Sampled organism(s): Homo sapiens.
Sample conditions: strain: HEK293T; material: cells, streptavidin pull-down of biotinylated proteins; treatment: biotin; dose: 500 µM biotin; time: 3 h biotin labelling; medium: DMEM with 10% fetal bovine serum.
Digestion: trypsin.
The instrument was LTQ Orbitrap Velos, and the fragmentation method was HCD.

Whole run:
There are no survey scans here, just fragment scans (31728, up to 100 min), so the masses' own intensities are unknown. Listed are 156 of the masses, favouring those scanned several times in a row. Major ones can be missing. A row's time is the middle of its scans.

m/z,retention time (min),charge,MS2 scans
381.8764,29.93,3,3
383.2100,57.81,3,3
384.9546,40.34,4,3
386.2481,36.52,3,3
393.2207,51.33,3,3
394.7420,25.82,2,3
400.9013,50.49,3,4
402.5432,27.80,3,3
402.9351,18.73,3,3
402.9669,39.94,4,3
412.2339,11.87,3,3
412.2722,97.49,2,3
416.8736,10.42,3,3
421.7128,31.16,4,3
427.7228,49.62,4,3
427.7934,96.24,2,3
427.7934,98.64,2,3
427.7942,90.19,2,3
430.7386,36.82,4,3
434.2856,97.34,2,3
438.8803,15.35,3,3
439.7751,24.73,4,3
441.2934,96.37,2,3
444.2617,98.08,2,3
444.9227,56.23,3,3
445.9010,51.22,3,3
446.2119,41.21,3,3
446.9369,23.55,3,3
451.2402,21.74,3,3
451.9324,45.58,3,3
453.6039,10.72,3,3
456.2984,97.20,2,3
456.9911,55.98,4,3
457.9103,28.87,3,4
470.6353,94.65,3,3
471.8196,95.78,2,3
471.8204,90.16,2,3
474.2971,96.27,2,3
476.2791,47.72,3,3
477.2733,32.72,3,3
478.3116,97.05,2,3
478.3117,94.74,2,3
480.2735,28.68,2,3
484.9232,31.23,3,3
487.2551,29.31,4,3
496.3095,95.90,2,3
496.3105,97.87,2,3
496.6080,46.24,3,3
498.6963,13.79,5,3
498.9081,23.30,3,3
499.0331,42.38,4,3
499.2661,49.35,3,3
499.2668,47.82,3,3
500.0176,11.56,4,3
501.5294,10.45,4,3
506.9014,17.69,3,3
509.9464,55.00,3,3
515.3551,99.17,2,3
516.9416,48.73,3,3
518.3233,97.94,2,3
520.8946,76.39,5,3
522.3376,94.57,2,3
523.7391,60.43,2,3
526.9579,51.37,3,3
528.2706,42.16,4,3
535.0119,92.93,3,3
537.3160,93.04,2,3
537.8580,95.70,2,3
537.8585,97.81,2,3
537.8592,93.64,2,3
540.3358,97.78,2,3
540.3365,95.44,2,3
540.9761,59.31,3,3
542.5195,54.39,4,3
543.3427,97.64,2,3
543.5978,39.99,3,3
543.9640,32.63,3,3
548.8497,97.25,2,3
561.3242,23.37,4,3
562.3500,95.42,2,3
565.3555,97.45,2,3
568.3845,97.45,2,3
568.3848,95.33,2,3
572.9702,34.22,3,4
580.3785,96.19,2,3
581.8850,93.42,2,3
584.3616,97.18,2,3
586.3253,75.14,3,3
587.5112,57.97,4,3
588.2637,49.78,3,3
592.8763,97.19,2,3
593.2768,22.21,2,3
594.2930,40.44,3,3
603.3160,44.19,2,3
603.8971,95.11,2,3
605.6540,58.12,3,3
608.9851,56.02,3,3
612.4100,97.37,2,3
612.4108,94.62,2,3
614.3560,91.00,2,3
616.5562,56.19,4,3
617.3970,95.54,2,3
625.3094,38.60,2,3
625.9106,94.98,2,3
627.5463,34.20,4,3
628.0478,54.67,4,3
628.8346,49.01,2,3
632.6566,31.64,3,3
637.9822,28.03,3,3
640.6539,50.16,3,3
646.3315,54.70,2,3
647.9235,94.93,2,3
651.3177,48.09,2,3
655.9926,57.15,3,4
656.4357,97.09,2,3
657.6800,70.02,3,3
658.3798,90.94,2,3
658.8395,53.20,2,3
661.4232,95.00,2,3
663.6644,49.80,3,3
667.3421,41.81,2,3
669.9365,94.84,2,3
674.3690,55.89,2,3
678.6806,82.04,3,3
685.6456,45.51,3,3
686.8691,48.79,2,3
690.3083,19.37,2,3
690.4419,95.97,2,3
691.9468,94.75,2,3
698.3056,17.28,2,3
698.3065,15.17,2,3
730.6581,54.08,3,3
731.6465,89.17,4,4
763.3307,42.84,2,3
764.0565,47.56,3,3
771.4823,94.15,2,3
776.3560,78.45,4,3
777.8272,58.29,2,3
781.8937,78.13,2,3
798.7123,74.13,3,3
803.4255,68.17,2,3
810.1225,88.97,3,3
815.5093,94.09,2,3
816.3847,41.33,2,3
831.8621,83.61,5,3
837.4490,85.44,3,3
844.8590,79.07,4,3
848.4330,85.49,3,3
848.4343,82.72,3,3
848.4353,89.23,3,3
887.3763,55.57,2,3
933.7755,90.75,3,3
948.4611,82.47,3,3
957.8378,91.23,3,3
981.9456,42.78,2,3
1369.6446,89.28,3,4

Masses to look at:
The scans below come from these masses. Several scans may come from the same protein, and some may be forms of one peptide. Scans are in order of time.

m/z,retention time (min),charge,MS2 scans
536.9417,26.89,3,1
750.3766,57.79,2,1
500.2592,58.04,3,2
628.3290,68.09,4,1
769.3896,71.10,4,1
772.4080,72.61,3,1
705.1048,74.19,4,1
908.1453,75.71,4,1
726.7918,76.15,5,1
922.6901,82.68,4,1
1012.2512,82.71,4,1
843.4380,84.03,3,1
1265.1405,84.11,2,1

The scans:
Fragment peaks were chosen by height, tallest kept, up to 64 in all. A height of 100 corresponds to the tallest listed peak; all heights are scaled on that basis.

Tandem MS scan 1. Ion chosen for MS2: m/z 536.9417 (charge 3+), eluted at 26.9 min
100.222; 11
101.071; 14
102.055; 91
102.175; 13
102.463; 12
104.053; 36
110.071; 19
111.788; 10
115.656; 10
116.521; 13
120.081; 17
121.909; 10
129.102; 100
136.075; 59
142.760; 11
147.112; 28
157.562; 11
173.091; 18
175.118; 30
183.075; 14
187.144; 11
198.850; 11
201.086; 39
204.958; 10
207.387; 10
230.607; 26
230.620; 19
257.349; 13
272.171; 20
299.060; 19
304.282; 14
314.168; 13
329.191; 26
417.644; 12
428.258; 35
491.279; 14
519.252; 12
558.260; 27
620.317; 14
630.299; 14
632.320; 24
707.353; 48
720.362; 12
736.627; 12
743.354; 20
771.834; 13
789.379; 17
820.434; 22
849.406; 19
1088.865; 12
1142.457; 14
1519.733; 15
Assigned peaks: 147.112 is y1 +K | 491.279 is y4 +DKT | 620.317 is y5 +E | 707.353 is y6 +S | 820.434 is y7 +I | 789.379 is b7 | 129.102 is y1-H2O | 102.055 is immonium E | 104.053 is immonium M
Best candidate: SKAELMEISEDKTK
Estimated confidence: fairly high, 90%
Probable second peptide in the scan: GRGTGEAEEEYVGPR, 3+, precursor 536.25. Ions: 175.118 is y1 | 272.171 is y2 | 329.191 is y3 | 428.258 is y4 | 558.260 is b6 | 720.362 is y6 | 849.406 is y7

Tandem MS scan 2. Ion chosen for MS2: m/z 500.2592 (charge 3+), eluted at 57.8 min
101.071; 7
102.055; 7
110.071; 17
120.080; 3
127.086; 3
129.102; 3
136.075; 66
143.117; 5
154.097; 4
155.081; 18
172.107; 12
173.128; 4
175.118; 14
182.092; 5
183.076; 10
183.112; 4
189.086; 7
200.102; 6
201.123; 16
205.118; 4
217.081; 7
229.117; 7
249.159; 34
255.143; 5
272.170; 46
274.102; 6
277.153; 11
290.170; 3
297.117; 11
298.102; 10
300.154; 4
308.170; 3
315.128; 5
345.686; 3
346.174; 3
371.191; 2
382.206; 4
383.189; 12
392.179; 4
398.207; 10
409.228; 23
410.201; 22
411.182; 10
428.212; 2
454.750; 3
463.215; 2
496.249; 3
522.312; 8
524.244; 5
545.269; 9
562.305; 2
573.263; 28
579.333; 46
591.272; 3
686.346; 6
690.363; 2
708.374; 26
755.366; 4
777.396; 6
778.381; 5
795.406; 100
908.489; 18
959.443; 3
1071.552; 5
Assigned peaks: 175.118 is y1 +R | 272.170 is y2 +P | 409.228 is y3 +H | 205.118 is y3(2+) | 522.312 is y4 +L | 579.333 is y5 +G | 290.170 is y5(2+) | 708.374 is y6 +E | 795.406 is y7 +S | 398.207 is y7(2+) | 908.489 is y8 +I | 454.750 is y8(2+) | 1071.552 is y9 +Y | 200.102 is b2 +QA | 315.128 is b3 +D | 428.212 is b4 +L | 591.272 is b5 +Y | 255.143 is y2-NH3 | 562.305 is y5-NH3 | 690.363 is y6-H2O | 345.686 is y6-H2O(2+) | 346.174 is y6-NH3(2+) | 777.396 is y7-H2O | 778.381 is y7-NH3 | 182.092 is b2-H2O | 183.076 is b2-NH3 | 297.117 is b3-H2O | 298.102 is b3-NH3 | 410.201 is b4-H2O | 411.182 is b4-NH3 | 573.263 is b5-H2O | 686.346 is b6-H2O | 959.443 is b9-H2O | 101.071 is a1 | 172.107 is a2 | 173.128 is internal IS-CO | 183.112 is internal IS-H2O | 189.086 is internal SE-CO | 201.123 is internal IS | 217.081 is internal SE | 229.117 is internal DL | 249.159 is internal LY-CO | 274.102 is internal SEG | 277.153 is internal LY | 300.154 is internal ADL | 308.170 is internal GLH | 392.179 is internal DLY | 463.215 is internal ADLY | 102.055 is immonium E | 110.071 is immonium H | 136.075 is immonium Y
Best candidate: QADLYISEGLHPR
Estimated confidence: high, 99%

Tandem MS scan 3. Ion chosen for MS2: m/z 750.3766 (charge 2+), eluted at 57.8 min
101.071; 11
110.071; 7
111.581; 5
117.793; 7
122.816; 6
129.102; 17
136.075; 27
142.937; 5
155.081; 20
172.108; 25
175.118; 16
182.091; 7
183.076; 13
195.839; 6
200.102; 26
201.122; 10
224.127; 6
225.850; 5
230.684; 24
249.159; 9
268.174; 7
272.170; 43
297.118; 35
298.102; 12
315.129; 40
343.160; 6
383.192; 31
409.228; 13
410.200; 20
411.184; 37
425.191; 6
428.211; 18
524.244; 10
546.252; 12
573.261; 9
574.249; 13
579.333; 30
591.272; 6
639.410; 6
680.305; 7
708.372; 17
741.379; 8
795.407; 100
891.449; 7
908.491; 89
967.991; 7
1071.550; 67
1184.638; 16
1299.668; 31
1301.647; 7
Assigned peaks: 175.118 is y1 +R | 272.170 is y2 +P | 409.228 is y3 +H | 579.333 is y5 +GL | 708.372 is y6 +E | 795.407 is y7 +S | 908.491 is y8 +I | 1071.550 is y9 +Y | 1184.638 is y10 +L | 1299.668 is y11 +D | 200.102 is b2 +QA | 315.129 is b3 +D | 428.211 is b4 +L | 591.272 is b5 +Y | 182.091 is b2-H2O | 183.076 is b2-NH3 | 297.118 is b3-H2O | 298.102 is b3-NH3 | 410.200 is b4-H2O | 411.184 is b4-NH3 | 573.261 is b5-H2O | 574.249 is b5-NH3 | 101.071 is a1 | 172.108 is a2 | 201.122 is internal IS | 110.071 is immonium H | 136.075 is immonium Y
Best candidate: QADLYISEGLHPR with an M+1 precursor
Estimated confidence: low, 40%

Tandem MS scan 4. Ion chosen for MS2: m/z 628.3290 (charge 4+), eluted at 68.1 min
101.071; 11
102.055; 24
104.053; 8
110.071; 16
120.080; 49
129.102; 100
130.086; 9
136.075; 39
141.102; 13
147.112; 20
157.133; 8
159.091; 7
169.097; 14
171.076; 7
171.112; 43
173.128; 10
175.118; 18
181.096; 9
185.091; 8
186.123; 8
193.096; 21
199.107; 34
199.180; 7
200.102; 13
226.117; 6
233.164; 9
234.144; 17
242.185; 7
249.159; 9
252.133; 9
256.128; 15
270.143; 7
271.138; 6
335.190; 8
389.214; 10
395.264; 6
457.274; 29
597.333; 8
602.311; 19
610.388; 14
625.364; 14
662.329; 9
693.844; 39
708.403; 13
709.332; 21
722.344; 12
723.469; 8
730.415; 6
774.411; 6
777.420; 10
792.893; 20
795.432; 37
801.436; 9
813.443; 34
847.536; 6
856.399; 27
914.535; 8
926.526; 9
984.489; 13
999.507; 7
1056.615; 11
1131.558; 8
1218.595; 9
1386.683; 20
Assigned peaks: 147.112 is y1 +K | 234.144 is y2 +S | 335.190 is y3 +T | 709.332 is y7 | 856.399 is y8 +F | 984.489 is y9 +K | 1131.558 is y10 +F | 1218.595 is y11 +S | 1386.683 is y13 +PA | 693.844 is y13(2+) | 792.893 is y15(2+) +PT | 457.274 is b4 | 625.364 is b6 +PA | 813.443 is b8 +TS | 926.526 is b9 +I | 129.102 is y1-H2O | 130.086 is y1-NH3 | 120.080 is b2-H2O(2+) | 708.403 is b7-H2O | 795.432 is b8-H2O | 252.133 is internal PAT-H2O | 256.128 is internal PAS | 270.143 is internal PAT | 101.071 is immonium Q | 102.055 is immonium E
Best candidate: KQSLPATSIPTPASFKFGTSETSK
Estimated confidence: high, 99%

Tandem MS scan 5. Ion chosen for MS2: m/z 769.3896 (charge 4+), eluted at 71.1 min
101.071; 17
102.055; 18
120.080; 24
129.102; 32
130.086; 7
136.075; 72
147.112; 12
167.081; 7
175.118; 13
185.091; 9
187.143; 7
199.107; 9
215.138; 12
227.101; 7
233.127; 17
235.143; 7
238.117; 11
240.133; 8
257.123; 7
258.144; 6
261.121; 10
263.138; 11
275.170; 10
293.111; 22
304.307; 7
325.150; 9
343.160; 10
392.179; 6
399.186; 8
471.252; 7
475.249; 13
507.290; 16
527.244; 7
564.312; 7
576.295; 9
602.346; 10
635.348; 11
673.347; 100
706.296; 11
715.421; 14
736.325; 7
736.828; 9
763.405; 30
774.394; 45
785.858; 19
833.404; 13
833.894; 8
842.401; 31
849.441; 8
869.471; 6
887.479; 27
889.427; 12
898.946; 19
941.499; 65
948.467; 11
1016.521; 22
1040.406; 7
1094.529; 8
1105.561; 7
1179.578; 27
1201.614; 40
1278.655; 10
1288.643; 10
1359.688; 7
Assigned peaks: 147.112 is y1 +K | 275.170 is y2 +Q | 475.249 is y4 +AE | 576.295 is y5 +T | 673.347 is y6 +P | 774.394 is y7 +T | 887.479 is y8 +L | 1016.521 is y9 +E | 1179.578 is y10 +Y | 1278.655 is y11 +V | 258.144 is b2 +EK | 736.325 is b13(2+) | 785.858 is b14(2+) +V | 842.401 is b15(2+) +L | 898.946 is b16(2+) +I | 1094.529 is b19(2+) +VYE | 129.102 is y1-H2O | 130.086 is y1-NH3 | 869.471 is y8-H2O | 240.133 is b2-H2O | 833.404 is b15-H2O(2+) | 833.894 is b15-NH3(2+) | 102.055 is a1 | 167.081 is internal SP-H2O | 185.091 is internal SP | 187.143 is internal LT-CO | 199.107 is internal TP | 215.138 is internal LT | 227.101 is internal PE | 235.143 is internal VY-CO | 263.138 is internal VY | 293.111 is internal YE | 392.179 is internal VYE | 399.186 is internal PTAE | 527.244 is internal PTAEQ | 101.071 is immonium Q | 136.075 is immonium Y | 736.828 is b13(2+) 13C
Best candidate: EKKKPEDSPSDDDVLIVYELTPTAEQK
Estimated confidence: high, 99%

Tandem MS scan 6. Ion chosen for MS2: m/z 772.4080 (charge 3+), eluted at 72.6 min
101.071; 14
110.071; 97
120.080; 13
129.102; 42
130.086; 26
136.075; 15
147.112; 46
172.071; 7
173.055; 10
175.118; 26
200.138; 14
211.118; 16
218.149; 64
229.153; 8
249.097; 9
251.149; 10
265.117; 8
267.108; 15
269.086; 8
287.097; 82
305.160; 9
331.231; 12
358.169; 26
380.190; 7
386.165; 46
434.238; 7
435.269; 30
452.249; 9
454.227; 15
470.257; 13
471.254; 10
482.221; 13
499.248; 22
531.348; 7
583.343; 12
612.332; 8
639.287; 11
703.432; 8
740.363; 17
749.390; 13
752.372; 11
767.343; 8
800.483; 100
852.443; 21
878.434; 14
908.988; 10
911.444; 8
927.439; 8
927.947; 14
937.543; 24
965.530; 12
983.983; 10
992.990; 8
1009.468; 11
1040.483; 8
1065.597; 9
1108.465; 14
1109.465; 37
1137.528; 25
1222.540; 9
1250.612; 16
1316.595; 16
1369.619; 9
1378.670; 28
Assigned peaks: 147.112 is y1 +K | 218.149 is y2 +A | 331.231 is y3 +I | 531.348 is y5 +SL | 703.432 is y7 +TA | 800.483 is y8 +P | 937.543 is y9 +H | 1065.597 is y10 +Q | 852.443 is y15(2+) | 908.988 is y16(2+) +L | 965.530 is y17(2+) +L | 173.055 is b2 +DG | 287.097 is b3 +N | 386.165 is b4 +V | 499.248 is b5 +L | 612.332 is b6 +L | 749.390 is b7 +H | 878.434 is b8 +E | 1009.468 is b9 +M | 1137.528 is b10 +Q | 1250.612 is b11 +I | 1378.670 is b12 +Q | 992.990 is b18(2+) | 129.102 is y1-H2O | 130.086 is y1-NH3 | 200.138 is y2-H2O | 269.086 is b3-H2O | 482.221 is b5-NH3 | 927.439 is b17-H2O(2+) | 983.983 is b18-H2O(2+) | 358.169 is a4 | 471.254 is a5 | 172.071 is internal GN | 249.097 is internal HE-H2O | 251.149 is internal LH | 267.108 is internal HE | 380.190 is internal LHE | 470.257 is internal PTASL | 583.343 is internal PTASLI | 101.071 is immonium Q | 110.071 is immonium H | 927.947 is b17-H2O(2+) 13C
Best candidate: DGNVLLHEMQIQHPTASLIAK
Estimated confidence: high, 99%

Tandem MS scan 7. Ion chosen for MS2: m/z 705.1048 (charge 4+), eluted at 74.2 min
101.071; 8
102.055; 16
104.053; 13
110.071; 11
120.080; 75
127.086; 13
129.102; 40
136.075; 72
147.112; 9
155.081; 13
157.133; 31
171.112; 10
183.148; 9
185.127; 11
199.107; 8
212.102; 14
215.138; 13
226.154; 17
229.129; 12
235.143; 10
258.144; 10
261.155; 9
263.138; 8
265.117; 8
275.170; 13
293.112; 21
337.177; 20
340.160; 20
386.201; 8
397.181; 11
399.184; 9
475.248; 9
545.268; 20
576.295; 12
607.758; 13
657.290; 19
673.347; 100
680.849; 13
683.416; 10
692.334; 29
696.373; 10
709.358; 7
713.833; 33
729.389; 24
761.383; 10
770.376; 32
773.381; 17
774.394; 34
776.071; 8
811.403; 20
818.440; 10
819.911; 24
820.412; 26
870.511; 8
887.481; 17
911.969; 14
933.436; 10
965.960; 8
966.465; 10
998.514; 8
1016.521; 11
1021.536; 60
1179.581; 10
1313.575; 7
Compared with scan 5, the neutral mass is about 257.14 Da lighter. Shared peaks include scan 5's y2, y4, y5, y6, y7, y8, y9 and y10. Shifted by that mass, divided by the ion's charge: scan 5's b13(2+) to 607.758 (b11(2+) here), b14(2+) to 657.290 (b12(2+) here), b15(2+) to 713.833 (b13(2+) here), b16(2+) to 770.376 (b14(2+) here), b19(2+) to 965.960 (b17(2+) here).
Assigned peaks: 147.112 is y1 +K | 275.170 is y2 +Q | 475.248 is y4 +AE | 576.295 is y5 +T | 673.347 is y6 +P | 337.177 is y6(2+) | 774.394 is y7 +T | 887.481 is y8 +L | 1016.521 is y9 +E | 1179.581 is y10 +Y | 696.373 is y12(2+) +IV | 129.102 is b2(2+) +KK | 607.758 is b11(2+) | 1313.575 is b12 +V | 657.290 is b12(2+) | 713.833 is b13(2+) +L | 770.376 is b14(2+) +I | 819.911 is b15(2+) +V | 965.960 is b17(2+) +YE | 258.144 is y2-NH3 | 386.201 is y3-H2O | 998.514 is y9-H2O | 811.403 is b15-NH3(2+) | 171.112 is internal TP-CO | 199.107 is internal TP | 215.138 is internal LT | 226.154 is internal KP | 235.143 is internal VY-CO | 263.138 is internal VY | 265.117 is internal YE-CO | 293.112 is internal YE | 399.184 is internal PTAE | 101.071 is immonium Q | 102.055 is immonium E | 136.075 is immonium Y | 820.412 is b15(2+) 13C | 966.465 is b17(2+) 13C
Best candidate: KKPEDSPSDDDVLIVYELTPTAEQK
Estimated confidence: high, 99%

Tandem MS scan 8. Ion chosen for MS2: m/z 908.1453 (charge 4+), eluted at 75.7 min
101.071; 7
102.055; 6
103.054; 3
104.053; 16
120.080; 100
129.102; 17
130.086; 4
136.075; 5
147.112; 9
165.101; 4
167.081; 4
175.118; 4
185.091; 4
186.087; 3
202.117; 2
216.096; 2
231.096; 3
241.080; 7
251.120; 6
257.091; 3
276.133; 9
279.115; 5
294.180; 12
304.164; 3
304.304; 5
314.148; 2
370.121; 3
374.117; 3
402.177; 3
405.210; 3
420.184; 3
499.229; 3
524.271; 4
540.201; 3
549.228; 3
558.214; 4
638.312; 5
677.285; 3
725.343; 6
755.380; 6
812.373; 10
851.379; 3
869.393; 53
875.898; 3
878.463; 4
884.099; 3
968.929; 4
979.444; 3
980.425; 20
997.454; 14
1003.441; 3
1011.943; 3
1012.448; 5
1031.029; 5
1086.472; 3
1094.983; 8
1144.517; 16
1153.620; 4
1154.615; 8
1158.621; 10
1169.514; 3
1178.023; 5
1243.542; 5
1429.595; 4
Assigned peaks: 147.112 is y1 +K | 294.180 is y2 +F | 524.271 is y4 +TE | 638.312 is y5 +N | 725.343 is y6 +S | 812.373 is y7 +S | 869.393 is y8 +G | 997.454 is y9 +Q | 499.229 is y9(2+) | 1144.517 is y10 +F | 420.184 is b4 | 549.228 is b5 +E | 677.285 is b6 +Q | 968.929 is b17(2+) | 1012.448 is b18(2+) +S | 1178.023 is b21(2+) +PSF | 1243.542 is b22(2+) +M | 129.102 is y1-H2O | 130.086 is y1-NH3 | 405.210 is y3-H2O | 851.379 is y8-H2O | 979.444 is y9-H2O | 980.425 is y9-NH3 | 402.177 is b4-H2O | 1003.441 is b18-H2O(2+) | 1169.514 is b21-NH3(2+) | 167.081 is internal SP-H2O | 185.091 is internal SP | 186.087 is internal QG | 216.096 is internal NT | 231.096 is internal TE | 251.120 is internal FM-CO | 276.133 is internal FQ | 279.115 is internal FM | 101.071 is immonium Q | 102.055 is immonium E | 104.053 is immonium M | 120.080 is immonium F
Best candidate: FGNTEQGFKFGHVDQEN(deam)SPSFMFQGSSNTEFK
Estimated confidence: medium, 70%
Not ruled out: FGNTEQGFKFGHVDQ(deam)ENSPSFMFQGSSNTEFK (very low, 10%)
The peaks do not settle the modification site.

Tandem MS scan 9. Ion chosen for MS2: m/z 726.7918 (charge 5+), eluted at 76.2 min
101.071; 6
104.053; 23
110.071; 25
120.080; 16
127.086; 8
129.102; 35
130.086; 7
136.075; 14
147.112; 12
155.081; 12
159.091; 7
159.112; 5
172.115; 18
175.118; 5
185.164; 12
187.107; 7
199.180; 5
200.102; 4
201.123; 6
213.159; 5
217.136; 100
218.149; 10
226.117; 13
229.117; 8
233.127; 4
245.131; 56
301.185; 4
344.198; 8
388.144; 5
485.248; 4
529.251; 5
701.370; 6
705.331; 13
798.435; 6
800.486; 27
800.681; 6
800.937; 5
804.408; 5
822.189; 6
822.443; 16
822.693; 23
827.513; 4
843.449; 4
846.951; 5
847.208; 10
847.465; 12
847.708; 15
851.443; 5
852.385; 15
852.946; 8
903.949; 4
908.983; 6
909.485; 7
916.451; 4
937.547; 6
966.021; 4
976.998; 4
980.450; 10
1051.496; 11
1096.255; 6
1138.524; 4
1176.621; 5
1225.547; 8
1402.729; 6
Assigned peaks: 147.112 is y1 +K | 218.149 is y2 +A | 800.486 is y8 | 937.547 is y9 +H | 852.946 is y15(2+) | 909.485 is y16(2+) +L | 966.021 is y17(2+) +L | 1096.255 is y31(3+) | 245.131 is b2 +ML | 344.198 is b3 +V | 129.102 is y1-H2O | 130.086 is y1-NH3 | 201.123 is y2-NH3 | 217.136 is a2 | 159.112 is internal VS-CO | 185.164 is internal LV-CO | 187.107 is internal VS | 213.159 is internal LV | 229.117 is internal DI | 101.071 is immonium Q | 104.053 is immonium M | 110.071 is immonium H
Best candidate: MLVSGAGDIKLTKDGNVLLHEMQ(deam)IQHPTASLIAK
Estimated confidence: low, 40%
Not ruled out: MLVSGAGDIKLTKDGNVLLHEMQIQ(deam)HPTASLIAK (very low, 35%); MLVSGAGDIKLTKDGNVLLHEMQIQHPTASLIAK with an M+1 precursor (very low, 5%)

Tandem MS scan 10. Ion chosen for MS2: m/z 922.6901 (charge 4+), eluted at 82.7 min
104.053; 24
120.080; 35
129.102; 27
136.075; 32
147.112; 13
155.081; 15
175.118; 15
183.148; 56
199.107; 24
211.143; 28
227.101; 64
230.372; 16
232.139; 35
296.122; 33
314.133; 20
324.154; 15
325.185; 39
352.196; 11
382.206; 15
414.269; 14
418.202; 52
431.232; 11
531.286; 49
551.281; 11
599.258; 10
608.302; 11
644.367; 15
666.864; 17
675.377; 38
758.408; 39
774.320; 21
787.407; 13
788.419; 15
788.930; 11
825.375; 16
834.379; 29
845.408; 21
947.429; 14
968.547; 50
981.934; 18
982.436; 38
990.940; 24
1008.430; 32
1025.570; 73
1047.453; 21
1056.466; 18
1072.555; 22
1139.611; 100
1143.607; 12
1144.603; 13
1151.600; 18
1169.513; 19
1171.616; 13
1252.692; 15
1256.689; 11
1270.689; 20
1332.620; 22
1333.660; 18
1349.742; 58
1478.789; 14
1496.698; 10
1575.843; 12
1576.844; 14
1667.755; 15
Assigned peaks: 175.118 is y1 +R | 232.139 is y2 +G | 418.202 is y4 +GE | 531.286 is y5 +L | 644.367 is y6 +I | 758.408 is y7 +N | 968.547 is y9 +PI | 1025.570 is y10 +G | 1139.611 is y11 +N | 1252.692 is y12 +L | 1349.742 is y13 +P | 675.377 is y13(2+) | 1478.789 is y14 +E | 1575.843 is y15 +P | 788.419 is y15(2+) | 314.133 is b5(2+) | 774.320 is b6 +F | 1008.430 is b8 +PH | 1667.755 is b14 | 834.379 is b14(2+) | 947.429 is b16(2+) +PE | 990.940 is b17(2+) +S | 1056.466 is b18(2+) +M | 1169.513 is b20(2+) +PE | 666.864 is y13-NH3(2+) | 825.375 is b14-H2O(2+) | 981.934 is b17-H2O(2+) | 982.436 is b17-NH3(2+) | 1047.453 is b18-H2O(2+) | 155.081 is internal GP | 183.148 is internal PI-CO | 199.107 is internal PE-CO | 211.143 is internal PI | 227.101 is internal PE | 324.154 is internal PEP | 325.185 is internal PLN | 382.206 is internal PLNG | 551.281 is internal PEPLN | 608.302 is internal PEPLNG | 104.053 is immonium M | 120.080 is immonium F | 788.930 is y15(2+) 13C | 1576.844 is y15 13C
Best candidate: MTEQHFPHPIQSFSPESMPEPLNGPINILGEGR with an M+1 precursor
Estimated confidence: fairly high, 90%

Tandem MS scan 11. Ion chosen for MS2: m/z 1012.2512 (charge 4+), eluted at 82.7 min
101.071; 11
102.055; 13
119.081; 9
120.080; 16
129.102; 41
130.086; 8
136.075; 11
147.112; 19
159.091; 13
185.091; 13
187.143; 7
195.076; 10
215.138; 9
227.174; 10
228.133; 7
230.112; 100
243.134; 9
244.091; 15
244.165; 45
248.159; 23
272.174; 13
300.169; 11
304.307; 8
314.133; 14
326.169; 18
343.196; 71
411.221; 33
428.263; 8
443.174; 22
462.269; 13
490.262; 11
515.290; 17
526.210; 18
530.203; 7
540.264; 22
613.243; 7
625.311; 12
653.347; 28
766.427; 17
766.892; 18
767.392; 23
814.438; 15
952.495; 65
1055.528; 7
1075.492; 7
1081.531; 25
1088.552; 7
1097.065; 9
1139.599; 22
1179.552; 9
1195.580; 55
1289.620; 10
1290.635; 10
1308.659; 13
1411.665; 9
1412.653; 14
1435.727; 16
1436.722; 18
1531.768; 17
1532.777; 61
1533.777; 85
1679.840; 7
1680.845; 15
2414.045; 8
Assigned peaks: 147.112 is y1 +K | 248.159 is y2 +T | 411.221 is y3 +Y | 540.264 is y4 +E | 653.347 is y5 +L | 766.427 is y6 +I | 952.495 is y8 +GE | 1081.531 is y9 +E | 1195.580 is y10 +N | 1308.659 is y11 +L | 300.169 is b2 +WL | 428.263 is b3 +K | 515.290 is b4 +S | 814.438 is b7 +PTT | 1139.599 is b10 +PID | 1097.065 is b19(2+) | 129.102 is y1-H2O | 130.086 is y1-NH3 | 1088.552 is b19-NH3(2+) | 272.174 is a2 | 314.133 is internal PSE | 326.169 is internal PID | 443.174 is internal PSEE | 625.311 is internal PTTPID | 101.071 is immonium Q | 102.055 is immonium E | 136.075 is immonium Y | 159.091 is immonium W
Best candidate: WLKSPTTPIDPEKQWNLASPSEETLNEGEILEYTK with an M+2 precursor
Estimated confidence: medium, 80%
Not ruled out: WLKSPTTPIDPEKQWN(deam)LASPSEETLNEGEILEYTK with an M+1 precursor (very low, 10%)
A deamidated peptide is hard to tell from a heavier isotope of the unmodified one.

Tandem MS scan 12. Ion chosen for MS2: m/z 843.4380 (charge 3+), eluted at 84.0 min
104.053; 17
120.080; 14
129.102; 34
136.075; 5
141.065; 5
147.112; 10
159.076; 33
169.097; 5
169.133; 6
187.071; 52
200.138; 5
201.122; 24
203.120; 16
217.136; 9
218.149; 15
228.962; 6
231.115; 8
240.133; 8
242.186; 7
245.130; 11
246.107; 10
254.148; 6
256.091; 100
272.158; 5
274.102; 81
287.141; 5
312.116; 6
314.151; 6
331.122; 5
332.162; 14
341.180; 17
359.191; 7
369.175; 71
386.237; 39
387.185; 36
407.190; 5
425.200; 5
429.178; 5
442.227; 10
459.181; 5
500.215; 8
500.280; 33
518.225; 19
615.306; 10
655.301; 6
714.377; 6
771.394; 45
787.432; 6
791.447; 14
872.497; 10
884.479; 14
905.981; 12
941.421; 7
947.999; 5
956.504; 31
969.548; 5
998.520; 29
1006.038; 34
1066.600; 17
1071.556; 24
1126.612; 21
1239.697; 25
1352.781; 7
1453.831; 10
Assigned peaks: 147.112 is y1 +K | 218.149 is y2 +A | 386.237 is y4 +PA | 500.280 is y5 +N | 615.306 is y6 +D | 714.377 is y7 +V | 771.394 is y8 +G | 884.479 is y9 +I | 998.520 is y10 +N | 1126.612 is y11 +K | 1239.697 is y12 +L | 1352.781 is y13 +I | 1453.831 is y14 +T | 791.447 is y16(2+) +GA | 905.981 is y18(2+) +ND | 956.504 is y19(2+) +T | 1006.038 is y20(2+) +V | 1071.556 is y21(2+) +M | 187.071 is b2 +DA | 274.102 is b3 +S | 387.185 is b4 +L | 518.225 is b5 +M | 129.102 is y1-H2O | 200.138 is y2-H2O | 201.122 is y2-NH3 | 272.158 is y3-NH3 | 947.999 is y19-NH3(2+) | 256.091 is b3-H2O | 369.175 is b4-H2O | 500.215 is b5-H2O | 159.076 is a2 | 246.107 is a3 | 359.191 is a4 | 169.097 is internal PA | 203.120 is internal MV-CO | 217.136 is internal LM-CO | 231.115 is internal MV | 240.133 is internal PAA | 242.186 is internal LK | 245.130 is internal LM | 314.151 is internal SLM-H2O | 331.122 is internal TND | 332.162 is internal SLM | 104.053 is immonium M
Best candidate: DASLMVTNDGATILKNIGVDNPAAK
Estimated confidence: high, 99%

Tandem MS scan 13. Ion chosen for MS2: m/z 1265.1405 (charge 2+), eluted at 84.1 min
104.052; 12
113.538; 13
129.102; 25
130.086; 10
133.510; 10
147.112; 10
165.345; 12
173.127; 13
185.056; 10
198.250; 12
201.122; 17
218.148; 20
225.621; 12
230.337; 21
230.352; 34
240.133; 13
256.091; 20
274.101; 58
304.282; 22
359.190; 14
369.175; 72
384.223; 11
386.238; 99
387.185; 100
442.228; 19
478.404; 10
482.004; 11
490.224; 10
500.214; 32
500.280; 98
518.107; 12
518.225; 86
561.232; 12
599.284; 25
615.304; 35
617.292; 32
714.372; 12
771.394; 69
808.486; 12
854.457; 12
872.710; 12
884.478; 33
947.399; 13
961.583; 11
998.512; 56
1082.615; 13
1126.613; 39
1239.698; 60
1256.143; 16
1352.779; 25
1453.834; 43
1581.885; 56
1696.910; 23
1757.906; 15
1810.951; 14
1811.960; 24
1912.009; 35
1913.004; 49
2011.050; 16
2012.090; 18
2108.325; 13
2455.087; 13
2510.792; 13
Assigned peaks: 147.112 is y1 +K | 218.148 is y2 +A | 386.238 is y4 +PA | 500.280 is y5 +N | 615.304 is y6 +D | 714.372 is y7 +V | 771.394 is y8 +G | 884.478 is y9 +I | 998.512 is y10 +N | 1126.613 is y11 +K | 1239.698 is y12 +L | 1352.779 is y13 +I | 1453.834 is y14 +T | 1581.885 is y16 +GA | 1696.910 is y17 +D | 1810.951 is y18 +N | 1912.009 is y19 +T | 274.101 is b3 +DAS | 387.185 is b4 +L | 518.225 is b5 +M | 617.292 is b6 +V | 947.399 is b9 +TND | 1757.906 is b17 | 129.102 is y1-H2O | 130.086 is y1-NH3 | 201.122 is y2-NH3 | 256.091 is b3-H2O | 369.175 is b4-H2O | 500.214 is b5-H2O | 599.284 is b6-H2O | 359.190 is a4 | 490.224 is a5 | 1256.143 is p-NH3(2+) | 240.133 is internal PAA | 384.223 is internal NIGV | 104.052 is immonium M | 1811.960 is y18 13C | 1913.004 is y19 13C
Best candidate: DASLMVTNDGATILKNIGVDNPAAK with an M+1 precursor
Estimated confidence: high, 99%

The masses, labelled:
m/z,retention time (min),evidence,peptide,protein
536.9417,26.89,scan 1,SKAELMEISEDKTK,-
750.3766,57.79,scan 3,QADLYISEGLHPR with an M+1 precursor (only a guess),"CCT6A (or a close relative), if the peptide is right"
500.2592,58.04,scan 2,QADLYISEGLHPR,CCT6A (or a close relative)
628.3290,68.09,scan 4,KQSLPATSIPTPASFKFGTSETSK,RANBP2
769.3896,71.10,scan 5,EKKKPEDSPSDDDVLIVYELTPTAEQK,RANBP2
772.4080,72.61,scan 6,DGNVLLHEMQIQHPTASLIAK,CCT6A
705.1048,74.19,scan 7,KKPEDSPSDDDVLIVYELTPTAEQK,RANBP2
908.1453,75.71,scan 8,FGNTEQGFKFGHVDQEN(deam)SPSFMFQGSSNTEFK (uncertain),"RANBP2, if the peptide is right"
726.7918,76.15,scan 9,MLVSGAGDIKLTKDGNVLLHEMQ(deam)IQHPTASLIAK (modification uncertain),CCT6A
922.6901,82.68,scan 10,MTEQHFPHPIQSFSPESMPEPLNGPINILGEGR with an M+1 precursor,PFAS
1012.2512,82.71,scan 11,WLKSPTTPIDPEKQWNLASPSEETLNEGEILEYTK with an M+2 precursor (uncertain),CAMSAP2
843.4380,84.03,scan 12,DASLMVTNDGATILKNIGVDNPAAK,CCT2
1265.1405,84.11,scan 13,DASLMVTNDGATILKNIGVDNPAAK with an M+1 precursor,CCT2

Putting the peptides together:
- Scans 2, 6 and 9: 3 peptides of T-complex protein 1 subunit zeta (CCT6A, P40227). These scans cover residues 46-79 and 105-117 of its 531 residues. 1 of the peptides could also come from a close relative. Scan 3 may belong here too.
- Scans 4, 5 and 7: 3 peptides of E3 SUMO-protein ligase RanBP2 (RANBP2, P49792). These scans cover residues 1507-1530 and 2619-2645 of its 3224 residues. Scan 8 may belong here too.